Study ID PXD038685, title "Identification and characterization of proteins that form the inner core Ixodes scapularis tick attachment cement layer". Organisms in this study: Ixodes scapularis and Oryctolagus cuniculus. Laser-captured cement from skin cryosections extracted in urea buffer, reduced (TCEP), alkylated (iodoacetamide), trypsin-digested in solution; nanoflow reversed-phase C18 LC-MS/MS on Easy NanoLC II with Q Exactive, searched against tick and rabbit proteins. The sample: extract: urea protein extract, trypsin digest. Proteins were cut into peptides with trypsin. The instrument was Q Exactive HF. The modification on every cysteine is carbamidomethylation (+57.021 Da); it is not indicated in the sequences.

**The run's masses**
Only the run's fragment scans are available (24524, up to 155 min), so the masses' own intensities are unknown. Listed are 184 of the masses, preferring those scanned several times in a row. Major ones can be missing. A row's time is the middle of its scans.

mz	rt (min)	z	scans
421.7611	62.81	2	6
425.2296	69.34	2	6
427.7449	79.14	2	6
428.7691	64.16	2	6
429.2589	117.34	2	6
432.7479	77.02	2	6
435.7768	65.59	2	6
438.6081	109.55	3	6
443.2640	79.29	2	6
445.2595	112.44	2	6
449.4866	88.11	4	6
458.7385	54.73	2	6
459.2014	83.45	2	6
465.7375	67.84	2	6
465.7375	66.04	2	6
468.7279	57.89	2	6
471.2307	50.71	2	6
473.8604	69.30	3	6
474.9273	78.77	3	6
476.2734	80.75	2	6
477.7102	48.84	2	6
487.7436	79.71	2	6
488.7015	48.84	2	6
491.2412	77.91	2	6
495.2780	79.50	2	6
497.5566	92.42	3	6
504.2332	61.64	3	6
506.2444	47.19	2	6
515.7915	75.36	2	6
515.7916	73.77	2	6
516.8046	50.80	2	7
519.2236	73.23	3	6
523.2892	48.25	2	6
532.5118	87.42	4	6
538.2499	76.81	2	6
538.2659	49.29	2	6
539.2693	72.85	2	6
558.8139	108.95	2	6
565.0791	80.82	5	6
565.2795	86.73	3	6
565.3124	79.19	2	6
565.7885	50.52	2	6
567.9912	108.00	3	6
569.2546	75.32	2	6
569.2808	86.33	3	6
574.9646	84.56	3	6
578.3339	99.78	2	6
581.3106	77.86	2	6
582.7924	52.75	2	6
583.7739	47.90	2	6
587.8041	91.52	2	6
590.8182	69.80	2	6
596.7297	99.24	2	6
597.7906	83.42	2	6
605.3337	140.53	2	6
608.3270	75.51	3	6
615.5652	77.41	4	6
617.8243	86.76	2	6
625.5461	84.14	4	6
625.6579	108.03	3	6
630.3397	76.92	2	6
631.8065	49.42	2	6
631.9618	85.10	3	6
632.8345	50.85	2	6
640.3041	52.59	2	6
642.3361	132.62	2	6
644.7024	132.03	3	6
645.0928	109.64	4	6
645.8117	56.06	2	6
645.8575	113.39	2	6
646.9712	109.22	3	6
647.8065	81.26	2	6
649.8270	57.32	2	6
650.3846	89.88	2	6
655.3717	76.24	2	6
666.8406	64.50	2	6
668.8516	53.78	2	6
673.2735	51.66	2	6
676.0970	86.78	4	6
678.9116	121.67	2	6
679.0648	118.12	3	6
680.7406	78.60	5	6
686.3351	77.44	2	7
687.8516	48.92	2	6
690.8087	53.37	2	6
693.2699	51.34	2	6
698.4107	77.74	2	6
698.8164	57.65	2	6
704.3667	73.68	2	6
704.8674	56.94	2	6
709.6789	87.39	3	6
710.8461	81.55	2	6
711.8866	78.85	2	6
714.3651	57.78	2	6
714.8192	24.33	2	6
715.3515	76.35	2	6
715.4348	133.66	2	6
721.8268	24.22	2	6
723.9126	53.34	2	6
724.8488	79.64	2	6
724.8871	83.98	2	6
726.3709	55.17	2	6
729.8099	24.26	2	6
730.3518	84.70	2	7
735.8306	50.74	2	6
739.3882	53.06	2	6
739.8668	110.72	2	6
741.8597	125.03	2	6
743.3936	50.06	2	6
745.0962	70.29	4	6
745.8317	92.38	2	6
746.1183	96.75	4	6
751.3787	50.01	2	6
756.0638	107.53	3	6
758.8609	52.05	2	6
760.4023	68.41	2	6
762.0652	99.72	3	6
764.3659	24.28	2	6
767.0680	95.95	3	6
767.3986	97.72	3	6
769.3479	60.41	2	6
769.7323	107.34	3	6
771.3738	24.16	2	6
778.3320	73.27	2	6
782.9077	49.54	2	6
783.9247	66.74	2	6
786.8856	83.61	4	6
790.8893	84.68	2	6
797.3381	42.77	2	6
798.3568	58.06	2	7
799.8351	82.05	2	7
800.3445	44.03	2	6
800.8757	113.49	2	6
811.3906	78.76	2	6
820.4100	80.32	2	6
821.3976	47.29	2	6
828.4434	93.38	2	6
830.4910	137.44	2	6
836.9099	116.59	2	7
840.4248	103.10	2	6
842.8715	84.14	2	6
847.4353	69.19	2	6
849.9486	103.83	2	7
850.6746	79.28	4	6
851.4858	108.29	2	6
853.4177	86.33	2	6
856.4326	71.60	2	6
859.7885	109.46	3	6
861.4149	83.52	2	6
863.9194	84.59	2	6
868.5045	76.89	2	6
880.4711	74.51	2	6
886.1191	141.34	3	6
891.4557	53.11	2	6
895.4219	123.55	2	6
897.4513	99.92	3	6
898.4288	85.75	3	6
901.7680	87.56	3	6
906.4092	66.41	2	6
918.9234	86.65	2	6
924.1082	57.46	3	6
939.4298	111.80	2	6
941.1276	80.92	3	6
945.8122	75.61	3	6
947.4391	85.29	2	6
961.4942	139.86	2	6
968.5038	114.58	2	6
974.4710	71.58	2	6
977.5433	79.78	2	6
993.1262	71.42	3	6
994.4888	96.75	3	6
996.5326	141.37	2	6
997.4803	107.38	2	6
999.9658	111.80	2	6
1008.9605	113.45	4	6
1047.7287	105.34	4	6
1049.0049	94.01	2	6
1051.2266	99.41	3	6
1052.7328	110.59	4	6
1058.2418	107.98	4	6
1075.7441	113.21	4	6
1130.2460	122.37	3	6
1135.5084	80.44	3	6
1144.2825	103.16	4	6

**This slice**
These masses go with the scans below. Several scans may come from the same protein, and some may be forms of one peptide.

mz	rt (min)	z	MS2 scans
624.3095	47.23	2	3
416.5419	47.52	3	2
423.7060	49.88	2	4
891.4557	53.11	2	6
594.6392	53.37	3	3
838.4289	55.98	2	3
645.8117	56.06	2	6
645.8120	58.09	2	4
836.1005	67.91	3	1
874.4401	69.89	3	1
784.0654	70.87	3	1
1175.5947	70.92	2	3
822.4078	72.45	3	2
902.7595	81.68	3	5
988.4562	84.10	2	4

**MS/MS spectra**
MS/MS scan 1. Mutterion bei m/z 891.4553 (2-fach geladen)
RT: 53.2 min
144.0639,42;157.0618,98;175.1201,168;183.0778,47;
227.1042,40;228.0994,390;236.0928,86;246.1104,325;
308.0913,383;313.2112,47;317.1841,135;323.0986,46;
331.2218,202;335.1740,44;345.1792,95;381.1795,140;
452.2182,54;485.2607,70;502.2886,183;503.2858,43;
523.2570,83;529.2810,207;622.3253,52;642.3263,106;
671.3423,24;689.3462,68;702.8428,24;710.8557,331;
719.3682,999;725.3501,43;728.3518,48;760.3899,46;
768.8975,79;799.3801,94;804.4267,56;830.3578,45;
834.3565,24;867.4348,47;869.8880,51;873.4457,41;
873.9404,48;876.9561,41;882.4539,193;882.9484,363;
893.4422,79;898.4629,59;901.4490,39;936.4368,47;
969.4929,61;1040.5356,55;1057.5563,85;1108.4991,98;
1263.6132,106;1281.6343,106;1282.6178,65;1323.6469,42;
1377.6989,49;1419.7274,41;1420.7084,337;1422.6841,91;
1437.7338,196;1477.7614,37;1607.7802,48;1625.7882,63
Match: SSAVPGPEAAVANEGNRR (prob. 0.99)
Annotation: 719.3682 = y14^2+ | 228.0994 = b3-H2O | 882.9484 = p-NH3^2+ | 1420.7084 = y14-NH3 | 710.8557 = y14-NH3^2+ | 246.1104 = b3 | 529.2810 = y10^2+ | 331.2218 = y2 | 1437.7338 = y14 | 882.4539 = p-H2O^2+ | 502.2886 = y4 | 175.1201 = y1 | 381.1795 = PGPE internal | 317.1841 = a4 | 642.3263 = y12^2+ | 157.0618 = b2-H2O | 345.1792 = b4 | 799.3801 = y7-NH3 | 1057.5563 = y10 | 523.2570 = PGPEAA internal | 768.8975 = y15^2+ | 485.2607 = y4-NH3 | 969.4929 = y9-NH3 | 898.4629 = y8-NH3 | 804.4267 = y16^2+ | 1040.5356 = y10-NH3 | 452.2182 = PGPEA internal | 1607.7802 = b17 | 728.3518 = y6-NH3 | 867.4348 = b10 | 313.2112 = y2-H2O | 760.3899 = y15-NH3^2+ | 725.3501 = b8 | 1323.6469 = y13-NH3 | 1419.7274 = y14-H2O | 227.1042 = PE internal

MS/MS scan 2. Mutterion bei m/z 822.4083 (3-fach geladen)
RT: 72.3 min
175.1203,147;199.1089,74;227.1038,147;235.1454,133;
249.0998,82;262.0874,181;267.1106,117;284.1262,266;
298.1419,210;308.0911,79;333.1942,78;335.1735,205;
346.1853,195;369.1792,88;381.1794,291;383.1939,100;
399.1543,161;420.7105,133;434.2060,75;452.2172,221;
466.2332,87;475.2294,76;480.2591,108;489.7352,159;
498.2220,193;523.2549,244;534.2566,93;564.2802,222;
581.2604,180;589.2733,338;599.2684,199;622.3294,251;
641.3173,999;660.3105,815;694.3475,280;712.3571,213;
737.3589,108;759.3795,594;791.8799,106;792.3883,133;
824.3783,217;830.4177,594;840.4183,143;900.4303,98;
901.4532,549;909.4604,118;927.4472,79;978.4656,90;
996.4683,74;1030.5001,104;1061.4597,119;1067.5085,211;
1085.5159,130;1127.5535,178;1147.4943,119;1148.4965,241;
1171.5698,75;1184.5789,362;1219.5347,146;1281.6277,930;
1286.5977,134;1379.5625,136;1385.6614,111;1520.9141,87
Match: DPADVTIQSSAVPGPEAAVANEGNR (prob. 0.99)
Annotation: 641.3173 = y13^2+ | 660.3105 = y6 | 759.3795 = y7 | 830.4177 = y8 | 901.4532 = y9 | 1184.5789 = b12 | 589.2733 = y5 | 381.1794 = PGPE internal | 694.3475 = b7-H2O | 284.1262 = b3 | 523.2549 = PGPEAA internal | 564.2802 = y11^2+ | 452.2172 = PGPEA internal | 712.3571 = b7 | 1067.5085 = b11-H2O | 298.1419 = PEA internal | 599.2684 = b6 | 346.1853 = y3 | 498.2220 = b5 | 581.2604 = b6-H2O | 1127.5535 = y11 | 399.1543 = b4 | 227.1038 = PE internal | 175.1203 = y1 | 840.4183 = b8 | 1085.5159 = b11 | 1030.5001 = y10 | 383.1939 = PADV internal | 369.1792 = PEAA internal | 927.4472 = b9 | 475.2294 = y4 | 996.4683 = b10-H2O | 199.1089 = PE-CO internal
Further peaks fit a co-eluting peptide: VYCASCYDAAFASR [z=2] - 480.2591 = y4 | 737.3589 = y7 | 900.4303 = y8 | 1147.4943 = y10

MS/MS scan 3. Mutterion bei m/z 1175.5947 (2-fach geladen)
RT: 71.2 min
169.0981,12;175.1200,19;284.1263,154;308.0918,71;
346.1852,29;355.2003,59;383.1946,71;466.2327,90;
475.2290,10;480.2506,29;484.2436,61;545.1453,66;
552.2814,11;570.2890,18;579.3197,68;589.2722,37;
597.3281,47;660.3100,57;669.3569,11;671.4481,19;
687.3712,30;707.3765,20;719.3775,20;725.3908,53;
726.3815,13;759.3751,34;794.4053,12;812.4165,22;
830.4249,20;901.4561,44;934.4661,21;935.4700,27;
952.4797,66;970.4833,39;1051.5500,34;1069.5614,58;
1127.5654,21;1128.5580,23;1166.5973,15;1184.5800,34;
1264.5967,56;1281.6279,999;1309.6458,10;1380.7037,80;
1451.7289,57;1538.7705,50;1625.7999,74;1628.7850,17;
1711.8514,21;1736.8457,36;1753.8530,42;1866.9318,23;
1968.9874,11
Compared with scan 2, this peptide measures about 115.03 Da lighter. Recurring here: scan 2's y3, y4, y5, y6, y7, y8, y9 and y11. Moved by the same mass: scan 2's b3 to 169.0981 (b2 here), b4 to 284.1263 (b3 here), b5 to 383.1946 (b4 here), b6 to 484.2436 (b5 here), b7 to 597.3281 (b6 here).
Match: PADVTIQSSAVPGPEAAVANEGNR (prob. 0.99)
Annotation: 1281.6279 = y13 | 284.1263 = b3 | 466.2327 = b5-H2O | 1380.7037 = y14 | 1625.7999 = y17 | 383.1946 = b4 | 579.3197 = b6-H2O | 952.4797 = b10-H2O | 484.2436 = b5 | 355.2003 = a4 | 1069.5614 = b11 | 660.3100 = y6 | 1451.7289 = y15 | 1264.5967 = y13-NH3 | 725.3908 = b7 | 1538.7705 = y16 | 597.3281 = b6 | 901.4561 = y9 | 1753.8530 = y18 | 970.4833 = b10 | 589.2722 = y5 | 1736.8457 = y18-NH3 | 1184.5800 = y12 | 1051.5500 = b11-H2O | 759.3751 = y7 | 346.1852 = y3 | 1866.9318 = y19 | 812.4165 = b8 | 1127.5654 = y11 | 830.4249 = y8 | 707.3765 = b7-H2O | 175.1200 = y1 | 794.4053 = b8-H2O | 169.0981 = b2 | 475.2290 = y4

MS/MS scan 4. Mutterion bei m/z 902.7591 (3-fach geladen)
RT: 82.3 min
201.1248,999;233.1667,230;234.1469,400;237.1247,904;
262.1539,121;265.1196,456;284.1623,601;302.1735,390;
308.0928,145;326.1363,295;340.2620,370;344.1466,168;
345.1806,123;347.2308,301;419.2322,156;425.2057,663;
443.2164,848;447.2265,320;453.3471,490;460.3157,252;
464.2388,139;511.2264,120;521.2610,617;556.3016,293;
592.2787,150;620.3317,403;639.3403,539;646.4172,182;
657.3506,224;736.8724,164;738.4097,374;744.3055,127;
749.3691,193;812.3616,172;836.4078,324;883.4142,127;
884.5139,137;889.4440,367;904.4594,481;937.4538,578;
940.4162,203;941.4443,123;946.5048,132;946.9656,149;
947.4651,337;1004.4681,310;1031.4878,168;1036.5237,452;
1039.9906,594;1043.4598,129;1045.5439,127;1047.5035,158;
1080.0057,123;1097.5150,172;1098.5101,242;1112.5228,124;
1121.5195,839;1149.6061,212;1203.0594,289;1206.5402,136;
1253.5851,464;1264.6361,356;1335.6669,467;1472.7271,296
Match: TVTYYADDTGFHADIVTSEVGTESK (prob. 0.99)
Annotation: 201.1248 = b2 | 237.1247 = TY-CO internal | 1121.5195 = y21^2+ | 521.2610 = y5 | 284.1623 = b3-H2O | 1039.9906 = y20^2+ | 937.4538 = y9 | 1335.6669 = y13 | 1253.5851 = y23^2+ | 265.1196 = TY internal | 1036.5237 = y10 | 620.3317 = y6 | 234.1469 = y2 | 302.1735 = b3 | 889.4440 = y17^2+ | 1264.6361 = y12 | 836.4078 = y8 | 447.2265 = b4-H2O | 1004.4681 = y19^2+ | 1472.7271 = y14 | 1203.0594 = y22^2+ | 1149.6061 = y11 | 749.3691 = y7 | 736.8724 = y14^2+ | 946.9656 = y18^2+ | 464.2388 = y4 | 1112.5228 = y21-H2O^2+ | 345.1806 = y3-H2O

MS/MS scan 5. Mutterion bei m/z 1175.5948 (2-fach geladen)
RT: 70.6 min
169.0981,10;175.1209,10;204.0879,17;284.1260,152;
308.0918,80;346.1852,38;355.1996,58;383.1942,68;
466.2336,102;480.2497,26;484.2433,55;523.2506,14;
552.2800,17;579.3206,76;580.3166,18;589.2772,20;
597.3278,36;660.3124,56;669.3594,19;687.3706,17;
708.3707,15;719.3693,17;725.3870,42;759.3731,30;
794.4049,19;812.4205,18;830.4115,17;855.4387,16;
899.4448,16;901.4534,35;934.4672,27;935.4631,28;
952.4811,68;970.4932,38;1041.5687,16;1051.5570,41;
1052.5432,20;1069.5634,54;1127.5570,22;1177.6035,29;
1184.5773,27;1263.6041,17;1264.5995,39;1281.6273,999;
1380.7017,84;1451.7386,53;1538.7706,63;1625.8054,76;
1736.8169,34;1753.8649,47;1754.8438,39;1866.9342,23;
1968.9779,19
The same precursor as scan 3. Shared peaks include that scan's y12, y13, y14, y15, y16, y17, y18 and y19.
Match: PADVTIQSSAVPGPEAAVANEGNR (prob. 0.99)
Annotation: 1281.6273 = y13 | 284.1260 = b3 | 466.2336 = b5-H2O | 1380.7017 = y14 | 579.3206 = b6-H2O | 1625.8054 = y17 | 383.1942 = b4 | 952.4811 = b10-H2O | 1538.7706 = y16 | 355.1996 = a4 | 660.3124 = y6 | 484.2433 = b5 | 1069.5634 = b11 | 1451.7386 = y15 | 1753.8649 = y18 | 725.3870 = b7 | 1051.5570 = b11-H2O | 1264.5995 = y13-NH3 | 346.1852 = y3 | 970.4932 = b10 | 597.3278 = b6 | 901.4534 = y9 | 1736.8169 = y18-NH3 | 759.3731 = y7 | 1184.5773 = y12 | 1866.9342 = y19 | 1127.5570 = y11 | 1052.5432 = b11-NH3 | 589.2772 = y5 | 794.4049 = b8-H2O | 812.4205 = b8 | 1263.6041 = y13-H2O | 830.4115 = y8 | 1041.5687 = a11 | 899.4448 = b9 | 708.3707 = b7-NH3 | 169.0981 = b2 | 175.1209 = y1

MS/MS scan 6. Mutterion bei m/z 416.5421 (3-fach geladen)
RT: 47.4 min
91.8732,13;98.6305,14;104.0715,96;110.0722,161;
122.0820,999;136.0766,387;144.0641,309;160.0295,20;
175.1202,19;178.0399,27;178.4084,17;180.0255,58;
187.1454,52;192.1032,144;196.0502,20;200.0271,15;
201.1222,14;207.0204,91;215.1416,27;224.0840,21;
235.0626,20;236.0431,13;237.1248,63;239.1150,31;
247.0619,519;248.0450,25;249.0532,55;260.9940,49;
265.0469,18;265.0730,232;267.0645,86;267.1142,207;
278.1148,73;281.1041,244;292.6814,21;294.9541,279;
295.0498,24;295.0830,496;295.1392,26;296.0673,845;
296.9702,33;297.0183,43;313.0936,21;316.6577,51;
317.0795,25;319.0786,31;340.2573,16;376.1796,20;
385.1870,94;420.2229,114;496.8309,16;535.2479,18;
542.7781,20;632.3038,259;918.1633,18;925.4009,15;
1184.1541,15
Match: YTLTHPDGTSR (prob. 0.99)
Annotation: 136.0766 = immonium Y | 632.3038 = y6 | 110.0722 = immonium H | 420.2229 = y4 | 385.1870 = y7^2+ | 237.1248 = a2 | 316.6577 = y6^2+ | 376.1796 = y7-H2O^2+ | 542.7781 = y10^2+ | 175.1202 = y1 | 535.2479 = y5

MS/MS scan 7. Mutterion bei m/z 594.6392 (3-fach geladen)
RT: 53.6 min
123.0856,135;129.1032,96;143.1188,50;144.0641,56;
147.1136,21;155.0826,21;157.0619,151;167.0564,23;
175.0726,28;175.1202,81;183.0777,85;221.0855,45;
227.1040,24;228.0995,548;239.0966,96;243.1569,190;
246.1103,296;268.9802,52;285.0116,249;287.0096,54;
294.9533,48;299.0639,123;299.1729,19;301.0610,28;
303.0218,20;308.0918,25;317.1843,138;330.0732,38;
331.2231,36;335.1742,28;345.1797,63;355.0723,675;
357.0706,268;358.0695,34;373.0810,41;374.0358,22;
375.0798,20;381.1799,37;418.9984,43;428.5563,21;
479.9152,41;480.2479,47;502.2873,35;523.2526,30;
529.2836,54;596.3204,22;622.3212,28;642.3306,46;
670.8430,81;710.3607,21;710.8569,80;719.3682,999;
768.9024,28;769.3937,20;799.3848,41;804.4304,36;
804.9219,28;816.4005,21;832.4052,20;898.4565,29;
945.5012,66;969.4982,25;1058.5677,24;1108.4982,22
The same neutral mass as scan 1, in a different charge state and at about the same time. The peaks in common include scan 1's b4, y1, y2, y4, y10^2+, y12^2+, y14^2+ and y15^2+.
Match: SSAVPGPEAAVANEGNRR (prob. 0.99)
Annotation: 719.3682 = y14^2+ | 228.0995 = b3-H2O | 246.1103 = b3 | 157.0619 = b2-H2O | 317.1843 = a4 | 175.1202 = y1 | 670.8430 = y13^2+ | 710.8569 = y14-NH3^2+ | 345.1797 = b4 | 529.2836 = y10^2+ | 642.3306 = y12^2+ | 799.3848 = y7-NH3 | 381.1799 = PGPE internal | 331.2231 = y2 | 502.2873 = y4 | 523.2526 = PGPEAA internal | 898.4565 = y8-NH3 | 768.9024 = y15^2+ | 175.0726 = b2 | 969.4982 = y9-NH3 | 227.1040 = PE internal | 710.3607 = y14-H2O^2+ | 155.0826 = PG internal

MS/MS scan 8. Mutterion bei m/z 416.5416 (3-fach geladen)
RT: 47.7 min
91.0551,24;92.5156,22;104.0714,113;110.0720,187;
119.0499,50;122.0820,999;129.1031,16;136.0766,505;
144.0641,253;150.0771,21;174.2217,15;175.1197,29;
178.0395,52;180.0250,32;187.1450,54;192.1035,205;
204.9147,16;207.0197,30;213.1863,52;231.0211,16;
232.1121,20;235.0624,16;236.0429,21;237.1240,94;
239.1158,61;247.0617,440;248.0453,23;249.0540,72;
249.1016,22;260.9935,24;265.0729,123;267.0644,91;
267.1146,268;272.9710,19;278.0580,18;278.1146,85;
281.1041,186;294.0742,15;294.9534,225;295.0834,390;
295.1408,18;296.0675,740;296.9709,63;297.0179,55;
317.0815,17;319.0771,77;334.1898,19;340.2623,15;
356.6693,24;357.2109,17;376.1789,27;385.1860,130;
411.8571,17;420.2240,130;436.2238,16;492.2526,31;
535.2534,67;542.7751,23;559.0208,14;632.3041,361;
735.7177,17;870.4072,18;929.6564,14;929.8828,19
The same precursor as scan 6 and at about the same time. Shared peaks include scan 6's y1, y4, y5, y6, y7^2+ and y10^2+.
Match: YTLTHPDGTSR (prob. 0.99)
Annotation: 136.0766 = immonium Y | 632.3041 = y6 | 110.0720 = immonium H | 420.2240 = y4 | 385.1860 = y7^2+ | 237.1240 = a2 | 535.2534 = y5 | 492.2526 = y9^2+ | 175.1197 = y1 | 376.1789 = y7-H2O^2+ | 542.7751 = y10^2+ | 870.4072 = y8

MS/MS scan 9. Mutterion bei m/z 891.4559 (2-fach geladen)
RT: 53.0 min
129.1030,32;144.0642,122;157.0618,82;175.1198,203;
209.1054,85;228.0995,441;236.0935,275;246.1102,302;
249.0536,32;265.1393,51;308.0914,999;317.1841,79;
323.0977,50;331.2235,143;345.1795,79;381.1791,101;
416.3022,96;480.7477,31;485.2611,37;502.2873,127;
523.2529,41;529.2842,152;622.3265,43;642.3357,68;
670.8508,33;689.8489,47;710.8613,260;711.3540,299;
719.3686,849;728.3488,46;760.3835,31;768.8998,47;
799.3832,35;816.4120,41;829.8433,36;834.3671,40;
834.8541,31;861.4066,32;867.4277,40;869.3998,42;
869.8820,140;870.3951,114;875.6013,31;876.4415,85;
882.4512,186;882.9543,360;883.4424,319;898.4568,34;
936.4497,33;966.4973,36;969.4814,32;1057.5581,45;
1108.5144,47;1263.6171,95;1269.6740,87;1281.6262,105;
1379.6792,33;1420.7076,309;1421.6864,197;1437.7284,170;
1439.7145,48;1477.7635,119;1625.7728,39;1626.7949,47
The same precursor as scan 1 and at about the same time. The peaks in common include that scan's y2, y4, y10, y10^2+, y12^2+, y14, y14^2+ and y15^2+.
Match: SSAVPGPEAAVANEGNRR (prob. 0.99)
Annotation: 719.3686 = y14^2+ | 228.0995 = b3-H2O | 882.9543 = p-H2O^2+ iso1 | 1420.7076 = y14-NH3 | 246.1102 = b3 | 710.8613 = y14-NH3^2+ | 175.1198 = y1 | 882.4512 = p-H2O^2+ | 1437.7284 = y14 | 529.2842 = y10^2+ | 331.2235 = y2 | 502.2873 = y4 | 381.1791 = PGPE internal | 157.0618 = b2-H2O | 345.1795 = b4 | 317.1841 = a4 | 642.3357 = y12^2+ | 768.8998 = y15^2+ | 728.3488 = y6-NH3 | 1057.5581 = y10 | 523.2529 = PGPEAA internal | 816.4120 = y7 | 867.4277 = b10 | 485.2611 = y4-NH3 | 966.4973 = b11 | 799.3832 = y7-NH3 | 898.4568 = y8-NH3 | 760.3835 = y15-NH3^2+

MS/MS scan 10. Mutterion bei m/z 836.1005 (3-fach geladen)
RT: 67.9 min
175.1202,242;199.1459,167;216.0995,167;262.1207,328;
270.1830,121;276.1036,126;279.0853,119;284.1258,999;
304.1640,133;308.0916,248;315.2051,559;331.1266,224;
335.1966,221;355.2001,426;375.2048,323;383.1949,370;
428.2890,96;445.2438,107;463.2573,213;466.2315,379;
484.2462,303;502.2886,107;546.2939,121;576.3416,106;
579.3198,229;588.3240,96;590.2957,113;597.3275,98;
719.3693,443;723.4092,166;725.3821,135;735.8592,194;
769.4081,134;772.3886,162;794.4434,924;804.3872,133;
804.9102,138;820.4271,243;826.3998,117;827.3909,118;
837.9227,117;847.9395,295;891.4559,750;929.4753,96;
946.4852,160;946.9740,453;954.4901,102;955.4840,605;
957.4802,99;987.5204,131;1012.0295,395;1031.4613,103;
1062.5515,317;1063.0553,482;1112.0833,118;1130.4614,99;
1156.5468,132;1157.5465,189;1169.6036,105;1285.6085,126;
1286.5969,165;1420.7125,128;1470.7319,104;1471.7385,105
Relative to scan 5, the neutral mass is about 156.10 Da heavier. The peaks in common include that scan's b3, b4, b5, b6, b7 and y1. Shifted by that mass: that scan's y3 to 502.2886 (y4 here).
Match: PADVTIQSSAVPGPEAAVANEGNRR (prob. 0.90)
Annotation: 284.1258 = b3 | 891.4559 = y18^2+ | 955.4840 = y19^2+ | 1063.0553 = y21^2+ iso1 | 946.9740 = y19-NH3^2+ | 719.3693 = y14^2+ | 355.2001 = a4 | 1012.0295 = y20^2+ | 466.2315 = b5-H2O | 383.1949 = b4 | 1062.5515 = y21^2+ | 484.2462 = b5 | 847.9395 = y17^2+ | 175.1202 = y1 | 579.3198 = b6-H2O | 216.0995 = QS internal | 946.4852 = y19-H2O^2+ | 725.3821 = b7 | 1420.7125 = y14-NH3 | 1112.0833 = y22^2+ | 502.2886 = y4 | 1169.6036 = y23^2+ | 597.3275 = b6

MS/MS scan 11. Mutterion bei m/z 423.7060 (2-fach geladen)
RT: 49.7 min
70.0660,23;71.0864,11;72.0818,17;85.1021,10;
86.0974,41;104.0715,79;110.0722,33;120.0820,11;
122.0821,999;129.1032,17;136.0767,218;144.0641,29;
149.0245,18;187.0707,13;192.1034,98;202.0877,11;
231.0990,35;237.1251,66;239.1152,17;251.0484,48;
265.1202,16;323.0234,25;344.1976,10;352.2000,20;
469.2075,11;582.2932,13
Match: YTLTHPD (prob. 0.45)
Annotation: 136.0767 = immonium Y | 237.1251 = a2 | 86.0974 = immonium L/I | 231.0990 = y2 | 110.0722 = immonium H | 70.0660 = immonium P | 352.2000 = LTH internal | 265.1202 = b2 | 582.2932 = y5 | 469.2075 = y4

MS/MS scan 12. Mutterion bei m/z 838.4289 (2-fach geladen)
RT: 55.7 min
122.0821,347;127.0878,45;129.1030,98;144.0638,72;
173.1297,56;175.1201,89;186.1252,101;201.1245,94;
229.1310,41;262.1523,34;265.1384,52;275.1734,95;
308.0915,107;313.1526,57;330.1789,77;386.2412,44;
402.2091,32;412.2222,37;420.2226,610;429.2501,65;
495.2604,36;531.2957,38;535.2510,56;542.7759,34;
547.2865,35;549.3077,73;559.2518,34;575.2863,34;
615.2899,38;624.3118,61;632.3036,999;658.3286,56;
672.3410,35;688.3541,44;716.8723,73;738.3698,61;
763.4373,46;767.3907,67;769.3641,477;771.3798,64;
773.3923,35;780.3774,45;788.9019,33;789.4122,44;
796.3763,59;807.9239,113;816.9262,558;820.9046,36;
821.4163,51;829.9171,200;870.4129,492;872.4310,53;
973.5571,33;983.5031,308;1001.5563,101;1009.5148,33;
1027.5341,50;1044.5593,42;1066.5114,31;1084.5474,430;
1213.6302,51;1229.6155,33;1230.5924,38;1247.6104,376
Match: [+43.0058]-VTGKYTLTHPDGTSR (prob. 0.40); else VTGK[+43.0058]YTLTHPDGTSR (prob. 0.40)
The peaks do not settle the modification site.
Annotation, taking the likeliest candidate: 632.3036 = y6 | 420.2226 = y4 | 870.4129 = y8 | 769.3641 = y7 | 1084.5474 = y10 | 1247.6104 = y11 | 983.5031 = y9 | 829.9171 = p-NH3^2+ | 186.1252 = GK internal | 175.1201 = y1 | 716.8723 = y13^2+ | 767.3907 = y14^2+ | 429.2501 = b4 | 624.3118 = y11^2+ | 535.2510 = y5 | 1027.5341 = b9-NH3 | 789.4122 = b7-NH3 | 688.3541 = y12^2+ | 1044.5593 = b9 | 1230.5924 = y11-NH3 | 412.2222 = b4-NH3 | 575.2863 = b5-NH3 | 262.1523 = y2 | 542.7759 = y10^2+ | 402.2091 = y4-H2O

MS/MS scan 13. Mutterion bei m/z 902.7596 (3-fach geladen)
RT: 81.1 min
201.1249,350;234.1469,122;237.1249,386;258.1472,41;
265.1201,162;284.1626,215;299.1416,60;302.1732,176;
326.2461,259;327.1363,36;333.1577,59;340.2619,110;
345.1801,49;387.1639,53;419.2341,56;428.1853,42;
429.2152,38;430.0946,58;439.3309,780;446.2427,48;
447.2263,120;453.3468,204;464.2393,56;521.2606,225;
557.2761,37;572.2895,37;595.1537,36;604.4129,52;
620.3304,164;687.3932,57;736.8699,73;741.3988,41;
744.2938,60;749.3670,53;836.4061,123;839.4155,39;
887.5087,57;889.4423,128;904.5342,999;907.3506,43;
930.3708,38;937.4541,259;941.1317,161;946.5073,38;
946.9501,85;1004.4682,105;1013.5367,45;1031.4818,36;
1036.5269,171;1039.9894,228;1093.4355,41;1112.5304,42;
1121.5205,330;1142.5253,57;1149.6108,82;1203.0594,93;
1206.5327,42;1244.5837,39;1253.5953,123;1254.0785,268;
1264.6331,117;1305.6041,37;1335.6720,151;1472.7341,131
Same precursor as scan 4. Shared peaks include scan 4's y14, y14^2+, y17^2+, y18^2+, y19^2+, y20^2+, y21^2+ and y22^2+.
Match: TVTYYADDTGFHADIVTSEVGTESK (prob. 0.99)
Annotation: 237.1249 = TY-CO internal | 201.1249 = b2 | 1121.5205 = y21^2+ | 937.4541 = y9 | 1039.9894 = y20^2+ | 521.2606 = y5 | 284.1626 = b3-H2O | 302.1732 = b3 | 1036.5269 = y10 | 620.3304 = y6 | 265.1201 = TY internal | 1335.6720 = y13 | 1472.7341 = y14 | 889.4423 = y17^2+ | 836.4061 = y8 | 234.1469 = y2 | 447.2263 = b4-H2O | 1264.6331 = y12 | 1004.4682 = y19^2+ | 1203.0594 = y22^2+ | 946.9501 = y18^2+ | 1149.6108 = y11 | 736.8699 = y14^2+ | 299.1416 = YY-CO internal | 464.2393 = y4 | 749.3670 = y7 | 345.1801 = y3-H2O | 428.1853 = TYY internal | 258.1472 = VGT internal | 1031.4818 = y20-NH3^2+ | 327.1363 = YY internal

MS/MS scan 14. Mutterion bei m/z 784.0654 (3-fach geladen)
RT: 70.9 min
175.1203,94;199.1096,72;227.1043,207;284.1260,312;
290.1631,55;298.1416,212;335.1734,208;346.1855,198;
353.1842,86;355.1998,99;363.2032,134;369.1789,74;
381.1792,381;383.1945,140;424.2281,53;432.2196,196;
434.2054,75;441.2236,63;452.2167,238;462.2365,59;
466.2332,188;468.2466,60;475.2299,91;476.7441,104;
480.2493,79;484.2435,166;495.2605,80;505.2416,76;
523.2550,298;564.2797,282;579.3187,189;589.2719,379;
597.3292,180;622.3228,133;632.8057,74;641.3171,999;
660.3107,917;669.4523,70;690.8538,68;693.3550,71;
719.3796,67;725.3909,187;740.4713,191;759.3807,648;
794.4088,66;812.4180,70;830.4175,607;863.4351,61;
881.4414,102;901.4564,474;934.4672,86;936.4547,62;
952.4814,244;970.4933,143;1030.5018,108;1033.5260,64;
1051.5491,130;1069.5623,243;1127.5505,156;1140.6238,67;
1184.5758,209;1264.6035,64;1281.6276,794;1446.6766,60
The same neutral mass as scan 3, in a different charge state and at about the same time. Shared peaks include that scan's y5, y6, y7, y8, y9, y11, y12 and y13.
Match: PADVTIQSSAVPGPEAAVANEGNR (prob. 0.99)
Annotation: 641.3171 = y13^2+ | 660.3107 = y6 | 1281.6276 = y13 | 759.3807 = y7 | 830.4175 = y8 | 901.4564 = y9 | 381.1792 = PGPE internal | 589.2719 = y5 | 284.1260 = b3 | 523.2550 = PGPEAA internal | 564.2797 = y11^2+ | 952.4814 = b10-H2O | 1069.5623 = b11 | 452.2167 = PGPEA internal | 298.1416 = PEA internal | 1184.5758 = y12 | 227.1043 = PE internal | 346.1855 = y3 | 579.3187 = b6-H2O | 466.2332 = b5-H2O | 725.3909 = b7 | 597.3292 = b6 | 484.2435 = b5 | 1127.5505 = y11 | 970.4933 = b10 | 383.1945 = b4 | 1051.5491 = b11-H2O | 1030.5018 = y10 | 881.4414 = b9-H2O | 355.1998 = a4 | 175.1203 = y1 | 475.2299 = y4 | 632.8057 = y13-NH3^2+ | 369.1789 = PEAA internal | 199.1096 = PE-CO internal | 812.4180 = b8 | 690.8538 = y14^2+ | 794.4088 = b8-H2O | 1264.6035 = y13-NH3 | 468.2466 = PEAAV internal

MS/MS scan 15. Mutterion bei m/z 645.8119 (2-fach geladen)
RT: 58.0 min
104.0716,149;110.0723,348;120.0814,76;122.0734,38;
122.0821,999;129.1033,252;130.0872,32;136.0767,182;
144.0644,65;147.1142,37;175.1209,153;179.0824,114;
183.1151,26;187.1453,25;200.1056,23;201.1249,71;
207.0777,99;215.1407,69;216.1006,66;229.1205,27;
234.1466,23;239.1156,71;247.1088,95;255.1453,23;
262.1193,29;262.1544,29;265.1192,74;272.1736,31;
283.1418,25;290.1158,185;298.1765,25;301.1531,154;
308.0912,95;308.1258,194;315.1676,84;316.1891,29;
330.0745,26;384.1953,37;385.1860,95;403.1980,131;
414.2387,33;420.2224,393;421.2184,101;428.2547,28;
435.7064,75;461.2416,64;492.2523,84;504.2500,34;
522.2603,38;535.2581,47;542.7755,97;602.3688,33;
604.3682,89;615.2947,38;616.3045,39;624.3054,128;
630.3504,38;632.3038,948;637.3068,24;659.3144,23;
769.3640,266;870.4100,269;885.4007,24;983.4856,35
Against scan 6, the neutral mass is about 43.00 Da heavier. Recurring here: scan 6's y1, y4, y6, y7^2+ and y10^2+.
Match: [+43.0058]-YTLTHPDGTSR (prob. 0.85)
Annotation: 632.3038 = y6 | 420.2224 = y4 | 110.0723 = immonium H | 870.4100 = y8 | 769.3640 = y7 | 308.1258 = b2 | 290.1158 = b2-H2O | 136.0767 = immonium Y | 175.1209 = y1 | 403.1980 = b3-H2O | 179.0824 = a1 | 207.0777 = b1 | 542.7755 = y10^2+ | 385.1860 = y7^2+ | 492.2523 = y9^2+ | 435.7064 = y8^2+ | 239.1156 = TH internal | 215.1407 = TL internal | 522.2603 = b4 | 504.2500 = b4-H2O | 262.1544 = y2 | 316.1891 = TLT internal | 298.1765 = TLT-H2O internal | 187.1453 = TL-CO internal | 659.3144 = b5

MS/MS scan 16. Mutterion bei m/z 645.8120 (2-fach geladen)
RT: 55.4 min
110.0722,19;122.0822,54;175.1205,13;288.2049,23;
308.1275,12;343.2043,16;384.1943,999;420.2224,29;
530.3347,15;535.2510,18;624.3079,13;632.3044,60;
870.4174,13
Match: [+43.0058]-YTLTHPDGTSR (prob. 0.40)
Annotation: 632.3044 = y6 | 420.2224 = y4 | 110.0722 = immonium H | 535.2510 = y5 | 870.4174 = y8 | 175.1205 = y1 | 308.1275 = b2

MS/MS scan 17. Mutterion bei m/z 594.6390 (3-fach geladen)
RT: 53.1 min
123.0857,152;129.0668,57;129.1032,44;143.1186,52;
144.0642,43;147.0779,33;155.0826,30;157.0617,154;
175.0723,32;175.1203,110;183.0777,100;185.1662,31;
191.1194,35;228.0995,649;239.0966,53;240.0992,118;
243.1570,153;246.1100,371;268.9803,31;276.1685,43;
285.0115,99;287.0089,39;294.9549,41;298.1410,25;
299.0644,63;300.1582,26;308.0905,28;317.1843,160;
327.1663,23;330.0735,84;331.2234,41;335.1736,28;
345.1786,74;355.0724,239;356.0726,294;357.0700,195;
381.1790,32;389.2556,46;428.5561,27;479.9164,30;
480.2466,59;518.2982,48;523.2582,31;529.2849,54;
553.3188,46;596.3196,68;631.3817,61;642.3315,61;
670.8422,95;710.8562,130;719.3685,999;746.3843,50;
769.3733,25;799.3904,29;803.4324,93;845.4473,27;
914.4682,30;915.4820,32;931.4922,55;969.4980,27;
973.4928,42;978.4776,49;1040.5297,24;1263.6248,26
Same precursor as scan 7. The peaks in common include scan 7's b3, b4, y1, y2, y10^2+, y12^2+, y13^2+ and y14^2+.
Match: SSAVPGPEAAVANEGNRR (prob. 0.99)
Annotation: 719.3685 = y14^2+ | 228.0995 = b3-H2O | 246.1100 = b3 | 317.1843 = a4 | 157.0617 = b2-H2O | 710.8562 = y14-NH3^2+ | 175.1203 = y1 | 670.8422 = y13^2+ | 345.1786 = b4 | 642.3315 = y12^2+ | 529.2849 = y10^2+ | 331.2234 = y2 | 147.0779 = a2 | 381.1790 = PGPE internal | 915.4820 = y8 | 175.0723 = b2 | 523.2582 = PGPEAA internal | 155.0826 = PG internal | 799.3904 = y7-NH3 | 969.4980 = y9-NH3 | 298.1410 = PEA internal | 1040.5297 = y10-NH3 | 327.1663 = b4-H2O

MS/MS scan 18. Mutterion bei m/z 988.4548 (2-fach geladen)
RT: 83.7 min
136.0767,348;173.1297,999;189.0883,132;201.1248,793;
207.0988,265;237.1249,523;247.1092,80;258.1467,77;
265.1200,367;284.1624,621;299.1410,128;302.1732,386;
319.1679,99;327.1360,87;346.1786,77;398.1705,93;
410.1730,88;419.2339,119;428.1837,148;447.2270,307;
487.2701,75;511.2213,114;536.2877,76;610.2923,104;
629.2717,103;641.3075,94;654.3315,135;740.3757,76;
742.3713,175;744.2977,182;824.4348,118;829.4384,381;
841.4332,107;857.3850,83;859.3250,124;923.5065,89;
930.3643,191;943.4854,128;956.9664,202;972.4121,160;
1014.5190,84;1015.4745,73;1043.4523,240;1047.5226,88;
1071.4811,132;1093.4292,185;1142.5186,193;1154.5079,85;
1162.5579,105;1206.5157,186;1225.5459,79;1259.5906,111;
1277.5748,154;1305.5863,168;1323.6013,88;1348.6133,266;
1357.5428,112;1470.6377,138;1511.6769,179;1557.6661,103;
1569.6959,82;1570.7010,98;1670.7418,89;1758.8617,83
Relative to scan 4, the neutral mass is about 730.36 Da lighter. Shared peaks include scan 4's b2 and b3. Shifted by that mass: scan 4's y9 to 207.0988 (y2 here), y14 to 742.3713 (y7 here).
Match: TVTYYADDTGFHADIVTS (prob. 0.99)
Annotation: 173.1297 = a2 | 201.1248 = b2 | 284.1624 = b3-H2O | 237.1249 = TY-CO internal | 302.1732 = b3 | 265.1200 = TY internal | 136.0767 = immonium Y | 447.2270 = b4-H2O | 1348.6133 = y13 | 207.0988 = y2 | 1511.6769 = y14 | 742.3713 = y7 | 1277.5748 = y12 | 428.1837 = TYY internal | 189.0883 = y2-H2O | 299.1410 = YY-CO internal | 1162.5579 = y11 | 610.2923 = b5-H2O | 1557.6661 = b14 | 1670.7418 = b15 | 1047.5226 = y10 | 410.1730 = TYY-H2O internal | 327.1360 = YY internal | 247.1092 = TY-H2O internal

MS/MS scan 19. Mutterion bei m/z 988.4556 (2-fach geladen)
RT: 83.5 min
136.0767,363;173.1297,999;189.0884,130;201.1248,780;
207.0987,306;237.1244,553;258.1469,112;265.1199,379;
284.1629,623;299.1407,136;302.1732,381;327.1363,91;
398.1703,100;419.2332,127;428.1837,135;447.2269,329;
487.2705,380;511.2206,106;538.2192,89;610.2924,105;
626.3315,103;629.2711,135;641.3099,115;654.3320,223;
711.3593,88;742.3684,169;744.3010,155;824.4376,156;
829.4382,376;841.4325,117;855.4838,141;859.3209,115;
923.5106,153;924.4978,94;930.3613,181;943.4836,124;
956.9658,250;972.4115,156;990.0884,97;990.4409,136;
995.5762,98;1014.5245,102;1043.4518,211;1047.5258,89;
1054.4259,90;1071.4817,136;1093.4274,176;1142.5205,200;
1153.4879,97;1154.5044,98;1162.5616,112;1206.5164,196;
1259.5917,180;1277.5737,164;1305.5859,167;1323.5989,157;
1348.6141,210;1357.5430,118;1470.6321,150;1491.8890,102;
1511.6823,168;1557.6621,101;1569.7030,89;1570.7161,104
Same precursor as scan 18 and at about the same time. Shared peaks include scan 18's b2, b3, b14, y2, y10, y12, y13 and y14.
Match: TVTYYADDTGFHADIVTS (prob. 0.99)
Annotation: 173.1297 = a2 | 201.1248 = b2 | 284.1629 = b3-H2O | 302.1732 = b3 | 136.0767 = immonium Y | 447.2269 = b4-H2O | 207.0987 = y2 | 1348.6141 = y13 | 1511.6823 = y14 | 1277.5737 = y12 | 428.1837 = TYY internal | 189.0884 = y2-H2O | 610.2924 = b5-H2O | 1557.6621 = b14 | 1047.5258 = y10

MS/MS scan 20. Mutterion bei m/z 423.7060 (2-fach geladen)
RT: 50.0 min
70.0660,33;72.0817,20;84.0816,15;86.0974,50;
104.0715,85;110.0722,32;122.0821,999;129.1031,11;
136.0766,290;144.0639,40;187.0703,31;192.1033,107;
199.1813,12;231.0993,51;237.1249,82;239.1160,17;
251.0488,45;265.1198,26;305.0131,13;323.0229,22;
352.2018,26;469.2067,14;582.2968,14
Match: YTLTHPD (prob. 0.50)
Annotation: 136.0766 = immonium Y | 237.1249 = a2 | 231.0993 = y2 | 86.0974 = immonium L/I | 70.0660 = immonium P | 110.0722 = immonium H | 265.1198 = b2 | 582.2968 = y5 | 469.2067 = y4

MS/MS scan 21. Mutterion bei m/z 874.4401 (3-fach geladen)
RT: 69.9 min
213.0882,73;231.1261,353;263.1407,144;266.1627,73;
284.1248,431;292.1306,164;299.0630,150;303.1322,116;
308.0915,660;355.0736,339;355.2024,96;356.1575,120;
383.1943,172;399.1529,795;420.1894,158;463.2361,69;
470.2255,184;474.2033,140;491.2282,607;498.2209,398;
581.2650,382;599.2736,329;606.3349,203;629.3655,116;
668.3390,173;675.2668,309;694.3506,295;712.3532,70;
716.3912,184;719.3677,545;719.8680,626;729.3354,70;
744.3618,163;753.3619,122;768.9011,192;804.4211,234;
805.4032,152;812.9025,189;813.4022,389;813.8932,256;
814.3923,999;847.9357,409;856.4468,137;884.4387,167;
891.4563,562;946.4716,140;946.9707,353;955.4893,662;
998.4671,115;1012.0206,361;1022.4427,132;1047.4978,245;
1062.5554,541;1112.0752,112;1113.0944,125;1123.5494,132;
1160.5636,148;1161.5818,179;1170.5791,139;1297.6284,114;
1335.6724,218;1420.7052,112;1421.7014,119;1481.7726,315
Relative to scan 10, this peptide measures about 115.02 Da heavier. Shared peaks include that scan's y14^2+, y17^2+, y18^2+, y19^2+, y20^2+, y21^2+ and y22^2+. Moved by the same mass: that scan's b3 to 399.1529 (b4 here), b4 to 498.2209 (b5 here), b5 to 599.2736 (b6 here), b6 to 712.3532 (b7 here).
Match: DPADVTIQSSAVPGPEAAVANEGNRR (prob. 0.90)
Annotation: 399.1529 = b4 | 955.4893 = y19^2+ | 719.8680 = y14^2+ iso1 | 891.4563 = y18^2+ | 719.3677 = y14^2+ | 1062.5554 = y21^2+ | 284.1248 = b3 | 847.9357 = y17^2+ | 498.2209 = b5 | 581.2650 = b6-H2O | 1012.0206 = y20^2+ | 946.9707 = y19-NH3^2+ | 599.2736 = b6 | 694.3506 = b7-H2O | 804.4211 = y16^2+ | 768.9011 = y15^2+ | 470.2255 = a5 | 383.1943 = PADV internal | 946.4716 = y19-H2O^2+ | 1421.7014 = y14-NH3 iso1 | 303.1322 = QSS internal | 1112.0752 = y22^2+ | 1420.7052 = y14-NH3 | 355.2024 = SAVP internal | 213.0882 = b2 | 712.3532 = b7

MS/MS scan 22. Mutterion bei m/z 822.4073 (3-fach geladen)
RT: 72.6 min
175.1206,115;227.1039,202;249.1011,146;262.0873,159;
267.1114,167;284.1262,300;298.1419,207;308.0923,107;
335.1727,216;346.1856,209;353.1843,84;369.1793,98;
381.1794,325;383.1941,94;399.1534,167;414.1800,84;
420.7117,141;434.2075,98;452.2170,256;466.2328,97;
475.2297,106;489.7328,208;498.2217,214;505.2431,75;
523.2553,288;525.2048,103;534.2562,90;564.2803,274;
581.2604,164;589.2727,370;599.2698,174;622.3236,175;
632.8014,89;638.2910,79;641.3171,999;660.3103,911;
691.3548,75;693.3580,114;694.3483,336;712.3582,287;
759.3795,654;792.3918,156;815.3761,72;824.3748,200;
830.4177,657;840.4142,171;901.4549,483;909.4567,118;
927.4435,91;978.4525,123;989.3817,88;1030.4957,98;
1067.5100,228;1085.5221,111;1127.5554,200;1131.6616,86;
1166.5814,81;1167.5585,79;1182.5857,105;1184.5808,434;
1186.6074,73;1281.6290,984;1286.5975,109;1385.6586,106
The same precursor as scan 2 and at about the same time. Shared peaks include scan 2's y6, y7, y8, y9, y10, y11, y11^2+ and y13^2+.
Match: DPADVTIQSSAVPGPEAAVANEGNR (prob. 0.99)
Annotation: 641.3171 = y13^2+ | 1281.6290 = b13 | 660.3103 = y6 | 830.4177 = y8 | 759.3795 = y7 | 901.4549 = y9 | 1184.5808 = b12 | 589.2727 = y5 | 694.3483 = b7-H2O | 381.1794 = PGPE internal | 284.1262 = b3 | 523.2553 = PGPEAA internal | 712.3582 = b7 | 564.2803 = y11^2+ | 452.2170 = PGPEA internal | 1067.5100 = b11-H2O | 498.2217 = b5 | 346.1856 = y3 | 298.1419 = PEA internal | 227.1039 = PE internal | 1127.5554 = y11 | 599.2698 = b6 | 840.4142 = b8 | 399.1534 = b4 | 581.2604 = b6-H2O | 175.1206 = y1 | 1085.5221 = b11 | 475.2297 = y4 | 1030.4957 = y10 | 369.1793 = PEAA internal | 383.1941 = PADV internal | 927.4435 = b9 | 632.8014 = y13-NH3^2+ | 1166.5814 = b12-H2O | 1167.5585 = b12-NH3

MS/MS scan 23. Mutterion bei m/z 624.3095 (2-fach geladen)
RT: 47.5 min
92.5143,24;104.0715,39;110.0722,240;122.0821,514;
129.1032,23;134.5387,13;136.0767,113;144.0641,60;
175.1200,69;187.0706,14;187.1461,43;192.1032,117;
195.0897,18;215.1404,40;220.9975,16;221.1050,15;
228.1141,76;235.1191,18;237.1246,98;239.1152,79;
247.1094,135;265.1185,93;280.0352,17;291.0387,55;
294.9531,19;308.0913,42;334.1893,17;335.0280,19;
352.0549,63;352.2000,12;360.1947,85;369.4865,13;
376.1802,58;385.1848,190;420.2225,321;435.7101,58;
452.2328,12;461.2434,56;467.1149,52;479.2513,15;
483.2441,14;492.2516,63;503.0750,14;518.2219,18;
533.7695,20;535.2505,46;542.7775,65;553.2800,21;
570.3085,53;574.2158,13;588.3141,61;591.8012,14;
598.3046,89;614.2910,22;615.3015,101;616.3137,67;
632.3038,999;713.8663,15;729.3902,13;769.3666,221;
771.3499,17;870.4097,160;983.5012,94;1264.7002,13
The same neutral mass as scan 6, in a different charge state and at about the same time. Recurring here: scan 6's y1, y4, y5, y6, y7^2+ and y10^2+.
Match: YTLTHPDGTSR (prob. 0.99)
Annotation: 632.3038 = y6 | 420.2225 = y4 | 110.0722 = immonium H | 769.3666 = y7 | 385.1848 = y7^2+ | 870.4097 = y8 | 247.1094 = b2-H2O | 136.0767 = immonium Y | 615.3015 = p-H2O^2+ | 237.1246 = a2 | 983.5012 = y9 | 265.1185 = b2 | 598.3046 = b5-H2O | 360.1947 = b3-H2O | 239.1152 = TH internal | 175.1200 = y1 | 616.3137 = b5 | 542.7775 = y10^2+ | 492.2516 = y9^2+ | 588.3141 = a5 | 376.1802 = y7-H2O^2+ | 435.7101 = y8^2+ | 461.2434 = b4-H2O | 535.2505 = y5 | 187.1461 = TL-CO internal | 215.1404 = TL internal | 614.2910 = y6-H2O | 533.7695 = y10-H2O^2+ | 235.1191 = HP internal | 518.2219 = y5-NH3 | 334.1893 = LTH-H2O internal | 479.2513 = b4 | 221.1050 = TH-H2O internal | 483.2441 = y9-H2O^2+ | 352.2000 = LTH internal

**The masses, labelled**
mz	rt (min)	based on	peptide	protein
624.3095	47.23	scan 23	YTLTHPDGTSR	Cuticular protein, putative (B7PA48)
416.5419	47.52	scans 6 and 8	YTLTHPDGTSR	Cuticular protein, putative (B7PA48)
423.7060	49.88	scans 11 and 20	YTLTHPD (uncertain)	Cuticular protein, putative (B7PA48), if the peptide is right
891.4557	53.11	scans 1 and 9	SSAVPGPEAAVANEGNRR	Cuticular protein, putative (B7PA48)
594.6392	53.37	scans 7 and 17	SSAVPGPEAAVANEGNRR	Cuticular protein, putative (B7PA48)
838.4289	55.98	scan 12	[+43.0058]-VTGKYTLTHPDGTSR (only a guess)	Cuticular protein, putative (B7PA48), if the peptide is right
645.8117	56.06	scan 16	[+43.0058]-YTLTHPDGTSR (only a guess)	Cuticular protein, putative (B7PA48), if the peptide is right
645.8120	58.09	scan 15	[+43.0058]-YTLTHPDGTSR	Cuticular protein, putative (B7PA48)
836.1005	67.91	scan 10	PADVTIQSSAVPGPEAAVANEGNRR	Cuticular protein, putative (B7PA48)
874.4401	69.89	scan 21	DPADVTIQSSAVPGPEAAVANEGNRR	Cuticular protein, putative (B7PA48)
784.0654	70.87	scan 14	PADVTIQSSAVPGPEAAVANEGNR	Cuticular protein, putative (B7PA48)
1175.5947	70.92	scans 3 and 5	PADVTIQSSAVPGPEAAVANEGNR	Cuticular protein, putative (B7PA48)
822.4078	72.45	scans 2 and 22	DPADVTIQSSAVPGPEAAVANEGNR	Cuticular protein, putative (B7PA48)
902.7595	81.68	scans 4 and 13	TVTYYADDTGFHADIVTSEVGTESK	Cuticular protein, putative (B7PA48)
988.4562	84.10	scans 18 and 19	TVTYYADDTGFHADIVTS	Cuticular protein, putative (B7PA48)

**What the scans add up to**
- Scans 1, 2, 3, 4, 5, 6, 7, 8, 9, 10, 13, 14, 15, 17, 18, 19, 21, 22 and 23: 8 peptides of Cuticular protein, putative (8026846, B7PA48). These scans cover residues 61-122 of its 123 residues. Scans 11, 12, 16 and 20 may belong here too.